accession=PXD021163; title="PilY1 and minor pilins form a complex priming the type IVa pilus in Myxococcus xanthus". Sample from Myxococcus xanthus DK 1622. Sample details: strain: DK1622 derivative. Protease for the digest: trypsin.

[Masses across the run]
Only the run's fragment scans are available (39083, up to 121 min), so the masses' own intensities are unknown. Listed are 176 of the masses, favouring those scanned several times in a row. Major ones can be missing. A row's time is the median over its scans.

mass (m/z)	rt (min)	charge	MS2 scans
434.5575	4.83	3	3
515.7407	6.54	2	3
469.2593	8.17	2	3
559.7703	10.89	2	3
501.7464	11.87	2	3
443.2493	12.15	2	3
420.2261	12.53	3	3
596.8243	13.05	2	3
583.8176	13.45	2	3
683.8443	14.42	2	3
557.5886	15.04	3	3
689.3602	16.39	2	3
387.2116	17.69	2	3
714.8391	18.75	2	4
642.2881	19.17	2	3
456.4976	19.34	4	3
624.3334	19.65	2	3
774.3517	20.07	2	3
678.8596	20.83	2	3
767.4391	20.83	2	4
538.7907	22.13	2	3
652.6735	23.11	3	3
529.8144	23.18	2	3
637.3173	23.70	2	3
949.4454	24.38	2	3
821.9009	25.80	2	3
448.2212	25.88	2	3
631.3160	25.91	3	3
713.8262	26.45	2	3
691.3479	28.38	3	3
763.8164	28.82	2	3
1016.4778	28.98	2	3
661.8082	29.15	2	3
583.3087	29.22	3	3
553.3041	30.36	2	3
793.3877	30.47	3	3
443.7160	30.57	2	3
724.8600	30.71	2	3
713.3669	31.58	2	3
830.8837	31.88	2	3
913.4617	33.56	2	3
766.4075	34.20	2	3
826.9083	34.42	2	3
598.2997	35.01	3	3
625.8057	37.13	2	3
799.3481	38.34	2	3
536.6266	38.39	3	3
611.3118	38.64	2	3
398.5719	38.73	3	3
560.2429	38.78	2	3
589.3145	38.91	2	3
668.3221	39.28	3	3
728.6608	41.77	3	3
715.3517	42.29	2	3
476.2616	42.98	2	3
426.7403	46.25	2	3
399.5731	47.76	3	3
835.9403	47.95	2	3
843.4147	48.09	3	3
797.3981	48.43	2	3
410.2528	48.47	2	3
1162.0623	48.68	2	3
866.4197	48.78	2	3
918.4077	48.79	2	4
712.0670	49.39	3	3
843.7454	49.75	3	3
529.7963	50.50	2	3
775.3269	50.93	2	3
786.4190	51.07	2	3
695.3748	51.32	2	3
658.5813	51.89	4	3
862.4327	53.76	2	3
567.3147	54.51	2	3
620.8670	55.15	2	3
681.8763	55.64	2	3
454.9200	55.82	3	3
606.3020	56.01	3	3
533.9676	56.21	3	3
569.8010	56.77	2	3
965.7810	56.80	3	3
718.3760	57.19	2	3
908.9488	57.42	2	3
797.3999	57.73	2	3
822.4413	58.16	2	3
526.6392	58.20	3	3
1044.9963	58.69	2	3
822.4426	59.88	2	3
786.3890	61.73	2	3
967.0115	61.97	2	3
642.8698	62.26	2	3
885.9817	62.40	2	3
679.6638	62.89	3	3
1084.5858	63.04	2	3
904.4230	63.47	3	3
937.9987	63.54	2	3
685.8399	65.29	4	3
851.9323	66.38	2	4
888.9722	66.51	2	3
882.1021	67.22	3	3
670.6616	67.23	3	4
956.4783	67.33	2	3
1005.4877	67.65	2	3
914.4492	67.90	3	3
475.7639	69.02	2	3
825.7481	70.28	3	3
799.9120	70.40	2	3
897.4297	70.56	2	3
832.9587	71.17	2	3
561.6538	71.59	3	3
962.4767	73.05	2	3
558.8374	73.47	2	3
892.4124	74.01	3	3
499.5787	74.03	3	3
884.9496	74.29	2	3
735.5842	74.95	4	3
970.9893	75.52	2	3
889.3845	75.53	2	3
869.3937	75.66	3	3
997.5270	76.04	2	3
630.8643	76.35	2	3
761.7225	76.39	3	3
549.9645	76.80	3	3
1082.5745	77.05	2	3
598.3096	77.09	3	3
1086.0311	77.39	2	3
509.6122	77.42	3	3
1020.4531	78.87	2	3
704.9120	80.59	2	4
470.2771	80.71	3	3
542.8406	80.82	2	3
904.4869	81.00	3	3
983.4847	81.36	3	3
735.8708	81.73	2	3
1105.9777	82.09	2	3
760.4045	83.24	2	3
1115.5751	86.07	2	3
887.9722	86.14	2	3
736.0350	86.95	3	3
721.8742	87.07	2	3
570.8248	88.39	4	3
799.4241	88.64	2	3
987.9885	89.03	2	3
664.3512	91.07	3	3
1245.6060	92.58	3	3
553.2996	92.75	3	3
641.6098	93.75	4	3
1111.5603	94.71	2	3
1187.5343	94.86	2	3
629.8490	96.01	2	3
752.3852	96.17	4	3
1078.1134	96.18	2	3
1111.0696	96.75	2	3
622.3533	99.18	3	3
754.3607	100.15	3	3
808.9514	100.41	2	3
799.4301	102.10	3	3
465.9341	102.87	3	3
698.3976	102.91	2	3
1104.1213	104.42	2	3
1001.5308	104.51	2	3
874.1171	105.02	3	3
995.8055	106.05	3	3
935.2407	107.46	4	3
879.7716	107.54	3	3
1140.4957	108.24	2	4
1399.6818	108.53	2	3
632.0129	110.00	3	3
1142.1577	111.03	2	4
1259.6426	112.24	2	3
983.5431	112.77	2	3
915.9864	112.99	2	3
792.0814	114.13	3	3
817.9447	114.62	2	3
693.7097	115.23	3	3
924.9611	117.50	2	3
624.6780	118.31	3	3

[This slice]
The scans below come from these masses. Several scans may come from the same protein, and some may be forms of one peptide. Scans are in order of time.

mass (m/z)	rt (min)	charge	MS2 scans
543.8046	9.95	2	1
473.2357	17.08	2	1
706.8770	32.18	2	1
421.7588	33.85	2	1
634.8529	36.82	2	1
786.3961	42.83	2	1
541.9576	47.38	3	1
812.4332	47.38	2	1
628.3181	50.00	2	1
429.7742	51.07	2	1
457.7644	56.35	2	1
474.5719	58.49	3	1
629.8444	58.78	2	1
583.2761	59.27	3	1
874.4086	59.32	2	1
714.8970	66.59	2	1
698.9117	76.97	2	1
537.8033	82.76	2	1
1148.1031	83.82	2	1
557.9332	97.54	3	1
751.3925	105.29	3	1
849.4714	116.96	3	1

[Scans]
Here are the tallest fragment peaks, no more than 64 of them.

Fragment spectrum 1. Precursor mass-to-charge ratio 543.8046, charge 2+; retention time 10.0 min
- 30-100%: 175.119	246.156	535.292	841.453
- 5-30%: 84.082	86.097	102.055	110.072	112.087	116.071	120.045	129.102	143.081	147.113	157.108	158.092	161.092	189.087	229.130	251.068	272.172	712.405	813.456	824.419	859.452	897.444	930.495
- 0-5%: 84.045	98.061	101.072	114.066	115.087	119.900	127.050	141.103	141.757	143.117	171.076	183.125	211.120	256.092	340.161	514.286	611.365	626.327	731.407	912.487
Peptide call: RAQAALTEAR
Est. probability: 99%
Labelled peaks: y2 (246.156) | prec-NH3++ (535.292) | y1 (175.119) | b8 (841.453) | y1-H2O (157.108) | imm L/I (86.097) | a8 (813.456) | y2-NH3 (229.130) | AA internal (143.081) | imm R-NH3 (112.087) | y9 (930.495) | imm E (102.055) | y1-NH3 (158.092) | b7 (712.405) | y8 (859.452) | b8-NH3 (824.419) | imm Q (101.072) | y7 (731.407) | b9 (912.487) | AA-CO internal (115.087) | imm E-H2O (84.045) | b2-NH3 (211.120) | b6 (611.365)

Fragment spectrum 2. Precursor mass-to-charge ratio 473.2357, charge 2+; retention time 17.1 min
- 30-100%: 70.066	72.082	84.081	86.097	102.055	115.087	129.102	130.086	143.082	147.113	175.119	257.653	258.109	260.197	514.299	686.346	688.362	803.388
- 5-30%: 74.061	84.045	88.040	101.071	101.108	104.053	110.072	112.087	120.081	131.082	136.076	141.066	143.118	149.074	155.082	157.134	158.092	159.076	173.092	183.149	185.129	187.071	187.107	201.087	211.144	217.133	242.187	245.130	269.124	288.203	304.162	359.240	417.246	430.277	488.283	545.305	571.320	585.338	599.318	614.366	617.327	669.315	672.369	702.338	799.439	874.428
Peptide call: AADAEEALR
Est. probability: 99%
Labelled peaks: imm L/I (86.097) | a2 (115.087) | y1 (175.119) | b2 (143.082) | y7 (803.388) | b3 (258.109) | imm E (102.055) | y6 (688.362) | y5 (617.327) | y4 (488.283) | imm E-H2O (84.045) | y3 (359.240) | imm D (88.040) | y1-NH3 (158.092) | y5-H2O (599.318) | y2 (288.203) | imm R-NH3 (112.087) | y8 (874.428)

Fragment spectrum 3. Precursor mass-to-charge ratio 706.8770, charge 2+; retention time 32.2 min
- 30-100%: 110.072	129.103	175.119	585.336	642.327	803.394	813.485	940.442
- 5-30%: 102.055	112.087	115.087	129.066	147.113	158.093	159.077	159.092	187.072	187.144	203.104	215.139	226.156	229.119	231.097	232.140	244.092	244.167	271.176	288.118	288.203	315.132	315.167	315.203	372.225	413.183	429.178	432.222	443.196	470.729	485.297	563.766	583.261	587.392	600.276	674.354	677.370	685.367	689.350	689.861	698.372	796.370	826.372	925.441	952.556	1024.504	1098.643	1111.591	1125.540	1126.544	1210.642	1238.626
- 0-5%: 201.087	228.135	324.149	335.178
Peptide call: GADAERPEVVTLR
Est. probability: 99%
Labelled peaks: y10++ (585.336) | y1 (175.119) | y7 (813.485) | b3 (244.092) | y8++ (485.297) | AD-CO internal (159.077) | b6 (600.276) | TL internal (215.139) | prec-NH3++ (698.372) | b12 (1238.626) | y3-NH3 (372.225) | EV internal (229.119) | y5 (587.392) | imm E (102.055) | b9 (925.441) | b2 (129.066) | TL-CO internal (187.144) | b10 (1024.504) | y1-NH3 (158.093) | y8-NH3 (952.556) | b4 (315.132) | a12 (1210.642) | b8 (826.372) | AD internal (187.072) | y2-NH3 (271.176) | imm R-NH3 (112.087) | y2 (288.203) | AE internal (201.087)

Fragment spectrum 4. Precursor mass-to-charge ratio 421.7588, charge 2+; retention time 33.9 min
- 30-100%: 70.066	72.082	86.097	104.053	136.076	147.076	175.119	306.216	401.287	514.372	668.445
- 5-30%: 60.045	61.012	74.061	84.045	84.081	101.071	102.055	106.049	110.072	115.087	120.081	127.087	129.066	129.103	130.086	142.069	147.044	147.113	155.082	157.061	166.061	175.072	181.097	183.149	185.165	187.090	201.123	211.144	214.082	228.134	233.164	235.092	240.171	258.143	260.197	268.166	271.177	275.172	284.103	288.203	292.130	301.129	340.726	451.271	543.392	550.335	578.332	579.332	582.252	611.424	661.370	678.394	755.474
Peptide call: SSGPIIIR
Est. probability: 99%
Labelled peaks: imm L/I (86.097) | y3 (401.287) | imm P (70.066) | y5++ (306.216) | a2 (147.076) | y1 (175.119) | y6 (668.445) | y4 (514.372) | GP internal (155.082) | a1 (60.045) | GP-CO internal (127.087) | y5 (611.424) | b2 (175.072) | y2 (288.203) | PI-CO internal (183.149) | b3-H2O (214.082) | b2-H2O (157.061) | GPI internal (268.166) | PI internal (211.144) | y2-NH3 (271.177) | y7 (755.474)

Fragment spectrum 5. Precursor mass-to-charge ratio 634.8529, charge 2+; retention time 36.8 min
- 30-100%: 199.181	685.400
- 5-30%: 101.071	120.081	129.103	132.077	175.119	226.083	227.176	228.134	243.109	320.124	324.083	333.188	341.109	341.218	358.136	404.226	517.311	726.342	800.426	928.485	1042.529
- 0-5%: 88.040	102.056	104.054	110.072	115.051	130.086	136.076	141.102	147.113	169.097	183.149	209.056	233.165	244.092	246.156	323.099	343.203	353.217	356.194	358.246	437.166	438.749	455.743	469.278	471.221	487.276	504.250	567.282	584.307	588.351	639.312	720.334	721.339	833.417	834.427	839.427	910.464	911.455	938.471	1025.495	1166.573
Peptide call: LLNQDPALASAR
Est. probability: 99%
Labelled peaks: y7 (685.400) | a2 (199.181) | y8 (800.426) | NQ internal (243.109) | b2 (227.176) | y10 (1042.529) | NQD internal (358.136) | y4 (404.226) | y9 (928.485) | y1 (175.119) | y3 (333.188) | b3 (341.218) | LN internal (228.134) | y5 (517.311) | imm Q (101.071) | QD internal (244.092) | y10-NH3 (1025.495) | y7++ (343.203) | y6 (588.351) | y9-NH3 (911.455) | b5 (584.307) | y2 (246.156) | LNQD internal (471.221) | PA-CO internal (141.102) | PALA internal (353.217) | PA internal (169.097) | b5-NH3 (567.282) | b4 (469.278) | LNQ internal (356.194) | imm D (88.040) | y9-H2O++ (455.743)

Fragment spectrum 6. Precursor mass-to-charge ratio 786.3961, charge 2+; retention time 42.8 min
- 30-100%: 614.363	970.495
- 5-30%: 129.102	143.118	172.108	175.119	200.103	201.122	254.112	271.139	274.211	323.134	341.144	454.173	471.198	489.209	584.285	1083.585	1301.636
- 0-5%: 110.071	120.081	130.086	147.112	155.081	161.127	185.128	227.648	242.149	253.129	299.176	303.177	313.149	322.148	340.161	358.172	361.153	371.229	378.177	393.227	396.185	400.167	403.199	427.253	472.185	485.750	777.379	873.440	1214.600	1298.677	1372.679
Peptide call: QAASMLPGSDPTIQR
Est. probability: 99%
Labelled peaks: y9 (970.495) | y5 (614.363) | b2 (200.103) | y1 (175.119) | y10 (1083.585) | b5-H2O (471.198) | b4-NH3 (341.144) | y12 (1301.636) | b3 (271.139) | b5 (489.209) | b6-H2O (584.285) | a2 (172.108) | b3-NH3 (254.112) | prec-H2O++ (777.379) | y13 (1372.679) | b4-H2O (340.161) | y11 (1214.600) | y9++ (485.750) | AASM internal (361.153) | PG internal (155.081) | b5-NH3 (472.185) | b4 (358.172) | y2 (303.177) | ASML internal (403.199) | y8 (873.440) | IQ internal (242.149) | b3-H2O (253.129)

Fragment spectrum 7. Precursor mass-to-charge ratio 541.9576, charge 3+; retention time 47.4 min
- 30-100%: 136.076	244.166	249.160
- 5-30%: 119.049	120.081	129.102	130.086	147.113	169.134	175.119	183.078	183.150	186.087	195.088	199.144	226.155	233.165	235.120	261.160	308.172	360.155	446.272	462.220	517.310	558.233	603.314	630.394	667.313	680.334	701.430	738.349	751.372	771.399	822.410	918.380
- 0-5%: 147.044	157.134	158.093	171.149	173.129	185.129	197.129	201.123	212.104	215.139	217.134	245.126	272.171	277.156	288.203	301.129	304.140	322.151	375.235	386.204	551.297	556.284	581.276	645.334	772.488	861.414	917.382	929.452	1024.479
Peptide call: GHLSSGQANAALAALSR
Est. probability: 99%
Labelled peaks: y5 (517.310) | y6 (630.394) | y1 (175.119) | y7 (701.430) | y4 (446.272) | b2 (195.088) | b7 (667.313) | b3 (308.172) | b8 (738.349) | b10++ (462.220) | y2-NH3 (245.126) | y1-NH3 (158.093) | y3 (375.235)

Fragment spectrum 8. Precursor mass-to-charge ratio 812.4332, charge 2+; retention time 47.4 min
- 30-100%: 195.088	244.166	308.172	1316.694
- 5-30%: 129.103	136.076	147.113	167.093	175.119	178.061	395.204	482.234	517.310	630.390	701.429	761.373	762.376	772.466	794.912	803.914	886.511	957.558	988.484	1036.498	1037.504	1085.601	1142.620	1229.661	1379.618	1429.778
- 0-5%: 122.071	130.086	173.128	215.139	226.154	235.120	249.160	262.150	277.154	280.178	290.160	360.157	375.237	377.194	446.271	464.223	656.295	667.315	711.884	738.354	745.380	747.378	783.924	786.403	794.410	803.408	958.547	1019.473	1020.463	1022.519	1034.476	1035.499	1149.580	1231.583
The same neutral mass as scan 7, at another charge and at about the same time. Shared peaks include that scan's b7, b8, y1, y3, y4, y5, y6 and y7.
Peptide call: GHLSSGQANAALAALSR
Est. probability: 99%
Labelled peaks: b2 (195.088) | y14 (1316.694) | b3 (308.172) | y15 (1429.778) | y12 (1142.620) | y13 (1229.661) | y9 (886.511) | y10 (957.558) | b4 (395.204) | a2 (167.093) | y1 (175.119) | prec-NH3++ (803.914) | y7 (701.429) | y11 (1085.601) | y5 (517.310) | y8 (772.466) | b5 (482.234) | y6 (630.390) | b7 (667.315) | b8 (738.354) | y2 (262.150) | b3-H2O (290.160) | y16++ (783.924) | y3 (375.237) | y4 (446.271) | b4-H2O (377.194) | b5-H2O (464.223) | a3 (280.178)

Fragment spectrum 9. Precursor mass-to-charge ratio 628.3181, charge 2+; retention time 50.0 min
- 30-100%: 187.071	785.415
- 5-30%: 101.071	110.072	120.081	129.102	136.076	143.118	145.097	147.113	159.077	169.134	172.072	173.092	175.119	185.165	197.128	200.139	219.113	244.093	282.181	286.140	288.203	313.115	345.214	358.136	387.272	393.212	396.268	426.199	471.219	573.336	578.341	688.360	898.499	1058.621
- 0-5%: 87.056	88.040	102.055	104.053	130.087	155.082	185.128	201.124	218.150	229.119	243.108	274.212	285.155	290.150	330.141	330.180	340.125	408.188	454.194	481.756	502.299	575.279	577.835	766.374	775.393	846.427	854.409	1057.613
Peptide call: DAGNLPDADVLR
Est. probability: 99%
Labelled peaks: y7 (785.415) | b2 (187.071) | y1 (175.119) | y5 (573.336) | b4 (358.136) | a2 (159.077) | y2 (288.203) | GN internal (172.072) | y3 (387.272) | b5 (471.219) | y8 (898.499) | y7++ (393.212) | y6 (688.360) | b3 (244.093) | ADV internal (286.140) | a1 (88.040) | b5-NH3 (454.194) | a4 (330.141) | imm N (87.056) | GNL internal (285.155) | y4 (502.299) | AGN internal (243.108) | b4-H2O (340.125)

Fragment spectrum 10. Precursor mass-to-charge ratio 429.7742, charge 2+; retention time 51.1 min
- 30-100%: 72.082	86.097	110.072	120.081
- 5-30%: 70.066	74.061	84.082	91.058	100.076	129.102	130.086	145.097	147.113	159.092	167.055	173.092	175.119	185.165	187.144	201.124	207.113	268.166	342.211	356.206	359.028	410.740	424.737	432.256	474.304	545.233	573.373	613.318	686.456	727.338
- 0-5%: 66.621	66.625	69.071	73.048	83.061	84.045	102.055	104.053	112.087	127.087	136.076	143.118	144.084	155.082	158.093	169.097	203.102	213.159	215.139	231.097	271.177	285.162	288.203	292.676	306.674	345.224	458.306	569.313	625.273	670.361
Peptide call: ATLVSVLR
Est. probability: 99%
Labelled peaks: imm L/I (86.097) | imm V (72.082) | y4 (474.304) | y5 (573.373) | imm T (74.061) | y6 (686.456) | y1 (175.119) | b3-H2O (268.166) | a2 (145.097) | b2 (173.092) | LV-CO internal (185.165) | TL-CO internal (187.144) | LV internal (213.159) | b2-H2O (155.082) | imm R-NH3 (112.087) | TL internal (215.139) | y1-NH3 (158.093) | y2-NH3 (271.177) | y2 (288.203)

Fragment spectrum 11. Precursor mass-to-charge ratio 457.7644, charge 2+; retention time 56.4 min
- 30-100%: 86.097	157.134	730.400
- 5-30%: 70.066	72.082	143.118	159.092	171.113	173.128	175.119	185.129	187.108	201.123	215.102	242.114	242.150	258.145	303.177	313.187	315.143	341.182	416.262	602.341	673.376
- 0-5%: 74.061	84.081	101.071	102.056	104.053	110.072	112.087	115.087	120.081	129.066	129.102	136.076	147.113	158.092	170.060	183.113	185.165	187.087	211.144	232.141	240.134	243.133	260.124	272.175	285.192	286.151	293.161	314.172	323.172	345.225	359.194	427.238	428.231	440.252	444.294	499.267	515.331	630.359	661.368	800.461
Peptide call: ALGAWLAGR
Est. probability: 99%
Labelled peaks: imm L/I (86.097) | a2 (157.134) | y7 (730.400) | b2 (185.129) | y5 (602.341) | b3 (242.150) | y4 (416.262) | y3 (303.177) | imm W (159.092) | y1 (175.119) | LG internal (171.113) | b4 (313.187) | GAW internal (315.143) | y6 (673.376) | LG-CO internal (143.118) | a4 (285.192) | y2 (232.141) | y5-NH3++ (293.161) | y1-NH3 (158.092) | b5 (499.267) | LGAW internal (428.231) | y3-NH3 (286.151) | GA-CO internal (101.071) | GA internal (129.066) | imm R-NH3 (112.087)

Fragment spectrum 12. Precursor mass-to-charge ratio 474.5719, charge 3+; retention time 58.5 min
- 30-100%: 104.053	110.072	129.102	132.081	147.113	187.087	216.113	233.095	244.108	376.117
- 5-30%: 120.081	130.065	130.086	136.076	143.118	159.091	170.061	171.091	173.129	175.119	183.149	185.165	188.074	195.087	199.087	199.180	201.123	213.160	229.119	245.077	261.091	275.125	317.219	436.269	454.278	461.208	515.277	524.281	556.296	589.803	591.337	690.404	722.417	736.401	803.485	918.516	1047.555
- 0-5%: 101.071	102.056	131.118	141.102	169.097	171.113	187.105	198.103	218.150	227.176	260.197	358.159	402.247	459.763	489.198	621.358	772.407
Peptide call: GWMEDIVHHGIK
Est. probability: 99%
Labelled peaks: a2 (216.113) | b2 (244.108) | imm M (104.053) | y1-H2O (129.102) | imm H (110.072) | ME-CO internal (233.095) | MED internal (376.117) | y1 (147.113) | y4 (454.278) | y8 (918.516) | y5 (591.337) | y10++ (589.803) | y6 (690.404) | ME internal (261.091) | y1-NH3 (130.086) | imm W (159.091) | y3 (317.219) | DI-CO internal (201.123) | IV-CO internal (185.165) | y9++ (524.281) | HH internal (275.125) | y9 (1047.555) | ED internal (245.077) | y7 (803.485) | y9-H2O++ (515.277) | GI-CO internal (143.118) | HG internal (195.087) | y4-H2O (436.269) | DI internal (229.119) | IV internal (213.160) | y8++ (459.763) | y7++ (402.247) | imm E (102.056) | GI internal (171.113) | EDI internal (358.159) | y2 (260.197)

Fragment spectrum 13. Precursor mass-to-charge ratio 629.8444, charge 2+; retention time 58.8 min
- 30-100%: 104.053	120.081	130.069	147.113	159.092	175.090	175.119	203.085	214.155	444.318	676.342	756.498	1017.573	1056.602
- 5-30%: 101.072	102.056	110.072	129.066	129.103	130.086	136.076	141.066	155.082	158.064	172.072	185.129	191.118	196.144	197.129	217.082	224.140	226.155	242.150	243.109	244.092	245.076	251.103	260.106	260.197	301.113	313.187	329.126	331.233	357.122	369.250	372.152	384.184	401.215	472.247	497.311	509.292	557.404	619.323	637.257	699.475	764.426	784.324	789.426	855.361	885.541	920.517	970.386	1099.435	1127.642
Peptide call: MAGNEGAAILALK
Est. probability: 99%
Labelled peaks: a2 (175.090) | imm M (104.053) | b2 (203.085) | y8 (756.498) | y1 (147.113) | y11 (1056.602) | y4 (444.318) | y3 (331.233) | y1-H2O (129.103) | y9 (885.541) | y2 (260.197) | b3 (260.106) | imm E (102.056) | y7 (699.475) | y5 (557.404) | y1-NH3 (130.086) | AGN internal (243.109) | y12 (1127.642) | GNE internal (301.113) | GAAI internal (313.187) | b4-NH3 (357.122) | AAIL internal (369.250) | AGNE internal (372.152)

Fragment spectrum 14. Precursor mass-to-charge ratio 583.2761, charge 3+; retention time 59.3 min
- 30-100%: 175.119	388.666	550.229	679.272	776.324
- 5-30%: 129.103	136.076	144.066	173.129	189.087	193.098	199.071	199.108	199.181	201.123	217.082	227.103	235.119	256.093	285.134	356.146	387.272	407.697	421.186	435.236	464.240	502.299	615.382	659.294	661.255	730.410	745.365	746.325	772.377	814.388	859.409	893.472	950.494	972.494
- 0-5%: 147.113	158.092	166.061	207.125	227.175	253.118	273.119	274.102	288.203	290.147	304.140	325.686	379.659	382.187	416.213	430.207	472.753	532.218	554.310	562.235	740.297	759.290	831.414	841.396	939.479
Peptide call: LSPHFYNLPEEMDR
Est. probability: 99%
Labelled peaks: y6 (776.324) | y1 (175.119) | y6++ (388.666) | y5 (679.272) | y4 (550.229) | PH internal (235.119) | b7 (859.409) | imm Y (136.076) | PE internal (227.103) | y3 (421.186) | PE-CO internal (199.108) | PHFYN internal (659.294) | a2 (173.129) | b2 (201.123) | y5-H2O (661.255) | PHFYNL internal (772.377) | PEE internal (356.146) | HF internal (285.134) | b8 (972.494) | b6 (745.365) | b4 (435.236) | b7-H2O (841.396) | PHF internal (382.187) | a7 (831.414) | y1-NH3 (158.092) | y4-H2O (532.218) | y2-NH3 (273.119) | PH-CO internal (207.125) | b7++ (430.207) | y6-H2O++ (379.659) | y2 (290.147)

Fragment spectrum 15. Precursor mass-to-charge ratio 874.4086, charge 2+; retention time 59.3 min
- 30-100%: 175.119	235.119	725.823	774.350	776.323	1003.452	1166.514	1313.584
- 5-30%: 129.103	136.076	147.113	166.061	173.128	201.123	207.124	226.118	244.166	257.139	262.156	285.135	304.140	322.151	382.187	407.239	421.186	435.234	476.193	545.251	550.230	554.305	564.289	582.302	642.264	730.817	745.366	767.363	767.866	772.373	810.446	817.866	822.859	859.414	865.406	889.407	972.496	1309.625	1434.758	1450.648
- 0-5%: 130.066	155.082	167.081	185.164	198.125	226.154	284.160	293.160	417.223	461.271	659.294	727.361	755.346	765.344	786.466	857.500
Same neutral mass as scan 14, at another charge and at about the same time. The peaks in common include that scan's b4, b6, b7, b8, y1, y3, y4 and y6.
Peptide call: LSPHFYNLPEEMDR
Est. probability: 99%
Labelled peaks: PH internal (235.119) | y10 (1313.584) | y9 (1166.514) | y6 (776.323) | y12++ (774.350) | y1 (175.119) | y8 (1003.452) | y11++ (725.823) | y11 (1450.648) | y7 (889.407) | PH-CO internal (207.124) | prec-H2O++ (865.406) | b4 (435.234) | HF internal (285.135) | PHF internal (382.187) | PHFYNL internal (772.373) | b5 (582.302) | a4 (407.239) | b2 (201.123) | y4 (550.230) | y3 (421.186) | PHFY internal (545.251) | HF-CO internal (257.139) | b11-H2O (1309.625) | SPH internal (322.151) | a5 (554.305) | b7 (859.414) | y13++ (817.866) | b5-H2O (564.289) | b6 (745.366) | b8 (972.496) | imm Y (136.076) | SPH-H2O internal (304.140) | a2 (173.128) | b4-H2O (417.223) | y12-H2O++ (765.344) | PHFYN internal (659.294) | b6-H2O (727.361)

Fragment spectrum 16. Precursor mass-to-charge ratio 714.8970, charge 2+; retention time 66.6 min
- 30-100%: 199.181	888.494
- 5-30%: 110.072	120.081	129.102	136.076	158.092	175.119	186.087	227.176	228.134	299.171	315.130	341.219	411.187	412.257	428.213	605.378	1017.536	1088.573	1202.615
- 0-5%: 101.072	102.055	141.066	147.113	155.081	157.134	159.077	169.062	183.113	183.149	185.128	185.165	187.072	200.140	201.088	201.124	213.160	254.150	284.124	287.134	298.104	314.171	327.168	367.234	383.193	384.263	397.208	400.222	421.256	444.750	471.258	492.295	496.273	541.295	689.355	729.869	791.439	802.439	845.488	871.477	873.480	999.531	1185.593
Peptide call: LINAEPGEIAFVR
Est. probability: 99%
Labelled peaks: y8 (888.494) | a2 (199.181) | NA internal (186.087) | y11 (1202.615) | NAE internal (315.130) | b3 (341.219) | b2 (227.176) | y9 (1017.536) | y1 (175.119) | INAE internal (428.213) | y10 (1088.573) | b4 (412.257) | INA internal (299.171) | y5 (605.378) | y1-NH3 (158.092) | imm F (120.081) | IN internal (228.134) | imm E (102.055) | y8++ (444.750) | y4 (492.295) | y7 (791.439) | IA internal (185.128) | IA-CO internal (157.134) | EPG internal (284.124) | a4 (384.263) | GE-H2O internal (169.062) | EIA internal (314.171) | GE internal (187.072) | GE-CO internal (159.077) | b5 (541.295) | y9-H2O (999.531) | AE internal (201.088) | PGEI internal (397.208) | y11-NH3 (1185.593) | y3 (421.256) | IN-CO internal (200.140) | PG internal (155.081)

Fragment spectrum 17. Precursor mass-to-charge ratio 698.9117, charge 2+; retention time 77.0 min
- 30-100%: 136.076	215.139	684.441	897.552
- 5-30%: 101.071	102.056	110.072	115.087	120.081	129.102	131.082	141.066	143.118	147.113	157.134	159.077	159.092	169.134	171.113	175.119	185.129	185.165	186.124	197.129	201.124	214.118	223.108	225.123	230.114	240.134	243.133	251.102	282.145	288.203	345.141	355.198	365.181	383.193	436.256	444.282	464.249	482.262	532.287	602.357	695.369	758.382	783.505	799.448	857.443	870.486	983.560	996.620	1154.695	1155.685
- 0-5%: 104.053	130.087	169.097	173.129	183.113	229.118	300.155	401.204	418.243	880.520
Peptide call: ELGTVNVPSLVIR
Est. probability: 99%
Labelled peaks: y6 (684.441) | y8 (897.552) | a2 (215.139) | y1 (175.119) | b4-H2O (383.193) | y9 (996.620) | y11 (1154.695) | y7 (783.505) | b2-H2O (225.123) | b2 (243.133) | VP internal (197.129) | b5-H2O (482.262) | GT-CO internal (131.082) | a1 (102.056) | GT internal (159.077) | TV internal (201.124) | LG internal (171.113) | VN internal (214.118) | LG-CO internal (143.118) | GT-H2O internal (141.066) | y2 (288.203) | b7-H2O (695.369) | VP-CO internal (169.134) | VN-CO internal (186.124) | b3-H2O (282.145) | TV-H2O internal (183.113) | b4 (401.204) | TV-CO internal (173.129) | y8-NH3 (880.520) | b3 (300.155)

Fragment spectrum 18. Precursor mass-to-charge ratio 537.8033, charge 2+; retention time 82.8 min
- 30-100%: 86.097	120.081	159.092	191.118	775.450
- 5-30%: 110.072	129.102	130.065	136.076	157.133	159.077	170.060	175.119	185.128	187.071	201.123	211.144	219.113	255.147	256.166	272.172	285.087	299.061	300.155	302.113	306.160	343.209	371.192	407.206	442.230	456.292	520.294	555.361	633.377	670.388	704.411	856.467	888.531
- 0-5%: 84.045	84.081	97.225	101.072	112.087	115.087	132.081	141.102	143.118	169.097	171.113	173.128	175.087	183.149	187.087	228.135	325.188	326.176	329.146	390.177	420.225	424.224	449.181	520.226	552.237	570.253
Peptide call: DALAALITMR
Est. probability: 99%
Labelled peaks: imm L/I (86.097) | y7 (775.450) | y6 (704.411) | b2 (187.071) | b3 (300.155) | y1 (175.119) | y5 (633.377) | a2 (159.077) | y4 (520.294) | AL internal (185.128) | AL-CO internal (157.133) | y3 (407.206) | ALA internal (256.166) | b4 (371.192) | y2 (306.160) | y8 (888.531) | b5 (442.230) | imm R-NH3 (112.087) | b5-H2O (424.224) | y3-NH3 (390.177)
Looks chimeric with: AFWDVLAPR (2+, m/z 537.79): b2 (219.113) | y2 (272.172) | y3 (343.209) | y4 (456.292) | y5 (555.361) | y6 (670.388) | y7 (856.467)

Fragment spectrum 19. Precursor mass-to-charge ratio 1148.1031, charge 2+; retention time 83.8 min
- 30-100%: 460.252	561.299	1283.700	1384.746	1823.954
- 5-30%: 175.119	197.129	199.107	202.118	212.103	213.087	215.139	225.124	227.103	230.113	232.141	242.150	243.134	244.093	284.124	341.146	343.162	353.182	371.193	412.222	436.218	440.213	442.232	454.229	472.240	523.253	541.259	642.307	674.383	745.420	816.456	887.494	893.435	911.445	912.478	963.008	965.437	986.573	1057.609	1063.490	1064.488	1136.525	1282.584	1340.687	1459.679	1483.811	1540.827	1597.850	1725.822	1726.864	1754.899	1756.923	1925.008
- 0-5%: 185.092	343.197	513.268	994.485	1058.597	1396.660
Peptide call: EIQTPEGGVTPEAVAAALTPSTR
Est. probability: 90%
Labelled peaks: y13 (1283.700) | y19 (1823.954) | y4 (460.252) | y14 (1384.746) | y5 (561.299) | b3-H2O (353.182) | b3 (371.193) | PEGGVT internal (541.259) | y9 (887.494) | y19++ (912.478) | y17 (1597.850) | y7 (745.420) | b4-H2O (454.229) | EGGV internal (343.162) | y8 (816.456) | b4 (472.240) | PEGGV internal (440.213) | QT internal (230.113) | y16 (1540.827) | PE internal (227.103) | a2 (215.139) | y15 (1483.811) | y6 (674.383) | PEGG internal (341.146) | y11 (1057.609) | QT-H2O internal (212.103) | b2-H2O (225.124) | y10 (986.573) | y20 (1925.008) | b9 (911.445) | EGG internal (244.093) | b2 (243.134) | PEG internal (284.124) | y1 (175.119) | y20++ (963.008) | TP internal (199.107) | b9-H2O (893.435) | IQ internal (242.150) | QT-CO internal (202.118) | a3 (343.197) | PS internal (185.092) | b10-H2O (994.485)

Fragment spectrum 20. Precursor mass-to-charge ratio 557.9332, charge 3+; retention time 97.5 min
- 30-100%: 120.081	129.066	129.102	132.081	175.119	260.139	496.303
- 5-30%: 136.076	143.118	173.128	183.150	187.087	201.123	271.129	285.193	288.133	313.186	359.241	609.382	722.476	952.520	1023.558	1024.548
Peptide call: TWDDMADDLIHALR
Est. probability: 99%
Labelled peaks: y1 (175.119) | a2 (260.139) | y4 (496.303) | y5 (609.382) | y9 (1023.558) | y8 (952.520) | y3 (359.241) | b2 (288.133)

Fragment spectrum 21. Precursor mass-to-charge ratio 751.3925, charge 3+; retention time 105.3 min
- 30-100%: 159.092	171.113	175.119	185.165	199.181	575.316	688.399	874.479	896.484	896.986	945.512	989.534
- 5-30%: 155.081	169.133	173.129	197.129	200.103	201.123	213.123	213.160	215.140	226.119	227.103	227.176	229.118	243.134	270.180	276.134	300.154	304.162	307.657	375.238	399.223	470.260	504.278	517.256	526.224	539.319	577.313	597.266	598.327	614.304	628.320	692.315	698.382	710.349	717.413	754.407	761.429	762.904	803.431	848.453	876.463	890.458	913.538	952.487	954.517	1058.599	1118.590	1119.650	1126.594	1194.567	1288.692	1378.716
Peptide call: GLVEAQPQNADALAWLAETVR
Est. probability: 99%
Labelled peaks: y5 (575.316) | y7 (874.479) | imm W (159.092) | y6 (688.399) | y8 (945.512) | y1 (175.119) | LV-CO internal (185.165) | b2 (171.113) | b6 (598.327) | PQNAD internal (526.224) | y4 (504.278) | prec++ (1126.594) | VE internal (229.118) | TV internal (201.123) | b3 (270.180) | VEA internal (300.154) | LV internal (213.160) | y3 (375.238) | b12 (1194.567) | PQNADA internal (597.266) | QP internal (226.119) | b5 (470.260) | TV-CO internal (173.129) | y9 (1058.599) | b4 (399.223) | b14 (1378.716) | AQ internal (200.103)

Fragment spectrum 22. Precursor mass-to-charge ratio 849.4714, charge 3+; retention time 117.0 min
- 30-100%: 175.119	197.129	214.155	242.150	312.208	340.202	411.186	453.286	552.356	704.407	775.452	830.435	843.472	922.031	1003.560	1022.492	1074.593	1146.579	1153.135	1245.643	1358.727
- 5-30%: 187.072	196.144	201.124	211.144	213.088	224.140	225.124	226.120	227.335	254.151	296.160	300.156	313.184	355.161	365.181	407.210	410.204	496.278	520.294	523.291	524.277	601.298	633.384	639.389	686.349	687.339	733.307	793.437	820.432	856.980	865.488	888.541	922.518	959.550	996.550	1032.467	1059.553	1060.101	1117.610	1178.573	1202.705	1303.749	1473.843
Compared with scan 18, the neutral mass is about 1471.80 Da heavier. Recurring here: scan 18's y1, y3, y4, y5, y6, y7 and y8.
Peptide call: QLADIYLQQGLTKDALAALITMR
Est. probability: 99%
Labelled peaks: a2 (214.155) | y18++ (1003.560) | b4-NH3 (411.186) | y7 (775.452) | y10 (1074.593) | b2 (242.150) | prec-H2O+++ (843.472) | y1 (175.119) | y17++ (922.031) | y21++ (1153.135) | y6 (704.407) | y14 (1473.843) | b5-NH3 (524.277) | y5 (633.384) | y20++ (1117.610) | b4-H2O (410.204) | y12 (1303.749) | y16++ (865.488) | y19++ (1060.101) | y16-NH3++ (856.980) | y4 (520.294) | y11 (1202.705) | b5-H2O (523.291) | LAD internal (300.156) | b6-H2O (686.349) | b3-NH3 (296.160) | b2-H2O (224.140) | b3 (313.184) | AD internal (187.072) | y8 (888.541) | b6-NH3 (687.339) | b2-NH3 (225.124) | y3 (407.210)

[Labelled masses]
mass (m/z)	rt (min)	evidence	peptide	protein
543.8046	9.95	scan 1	RAQAALTEAR	Conserved domain protein (Q1D2D2)
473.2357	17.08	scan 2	AADAEEALR	Conserved domain protein (Q1D2D2)
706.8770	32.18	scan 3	GADAERPEVVTLR	Conserved domain protein (Q1D2D2)
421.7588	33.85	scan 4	SSGPIIIR	Conserved domain protein (Q1D2D2)
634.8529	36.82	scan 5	LLNQDPALASAR	Conserved domain protein (Q1D2D2)
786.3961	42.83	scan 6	QAASMLPGSDPTIQR	Conserved domain protein (Q1D2D2)
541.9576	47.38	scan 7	GHLSSGQANAALAALSR	Conserved domain protein (Q1D2D2)
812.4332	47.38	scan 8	GHLSSGQANAALAALSR	Conserved domain protein (Q1D2D2)
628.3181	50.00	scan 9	DAGNLPDADVLR	Conserved domain protein (Q1D2D2)
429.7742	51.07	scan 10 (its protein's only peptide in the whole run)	ATLVSVLR	Cyclic nucleotide-binding domain protein (Q1CWR8) (rests on one peptide)
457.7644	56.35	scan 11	ALGAWLAGR	Aminotransferase, class V (Q1DC01)
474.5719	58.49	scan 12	GWMEDIVHHGIK	Aminotransferase, class V (Q1DC01)
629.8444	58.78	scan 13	MAGNEGAAILALK	Conserved domain protein (Q1D2D2)
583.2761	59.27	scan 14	LSPHFYNLPEEMDR	Aminotransferase, class V (Q1DC01)
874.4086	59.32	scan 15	LSPHFYNLPEEMDR	Aminotransferase, class V (Q1DC01)
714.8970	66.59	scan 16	LINAEPGEIAFVR	Aminotransferase, class V (Q1DC01)
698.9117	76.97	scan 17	ELGTVNVPSLVIR	Hydrolase, alpha/beta fold family (Q1D3M2)
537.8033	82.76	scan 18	DALAALITMR	Conserved domain protein (Q1D2D2)
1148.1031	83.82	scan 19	EIQTPEGGVTPEAVAAALTPSTR	Aminotransferase, class V (Q1DC01)
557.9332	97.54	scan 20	TWDDMADDLIHALR	Hydrolase, alpha/beta fold family (Q1D3M2)
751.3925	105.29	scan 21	GLVEAQPQNADALAWLAETVR	Conserved domain protein (Q1D2D2)
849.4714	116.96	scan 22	QLADIYLQQGLTKDALAALITMR	Conserved domain protein (Q1D2D2)

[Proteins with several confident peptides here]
- Scans 1, 2, 3, 4, 5, 6, 7, 8, 9, 13, 18, 21 and 22: 12 peptides of Conserved domain protein (MXAN_5036, Q1D2D2). These scans cover residues 34-60, 81-143, 198-209, 234-246, 256-285 and 431-438 of its 441 residues.
- Scans 11, 12, 14, 15, 16 and 19: 5 peptides of Aminotransferase, class V (MXAN_1570, Q1DC01). These scans cover residues 39-50, 69-81, 129-151, 334-342 and 355-368 of its 378 residues.
- Scans 17 and 20: 2 peptides of Hydrolase, alpha/beta fold family (MXAN_4583, Q1D3M2). These scans cover residues 62-75 and 212-224 of its 288 residues.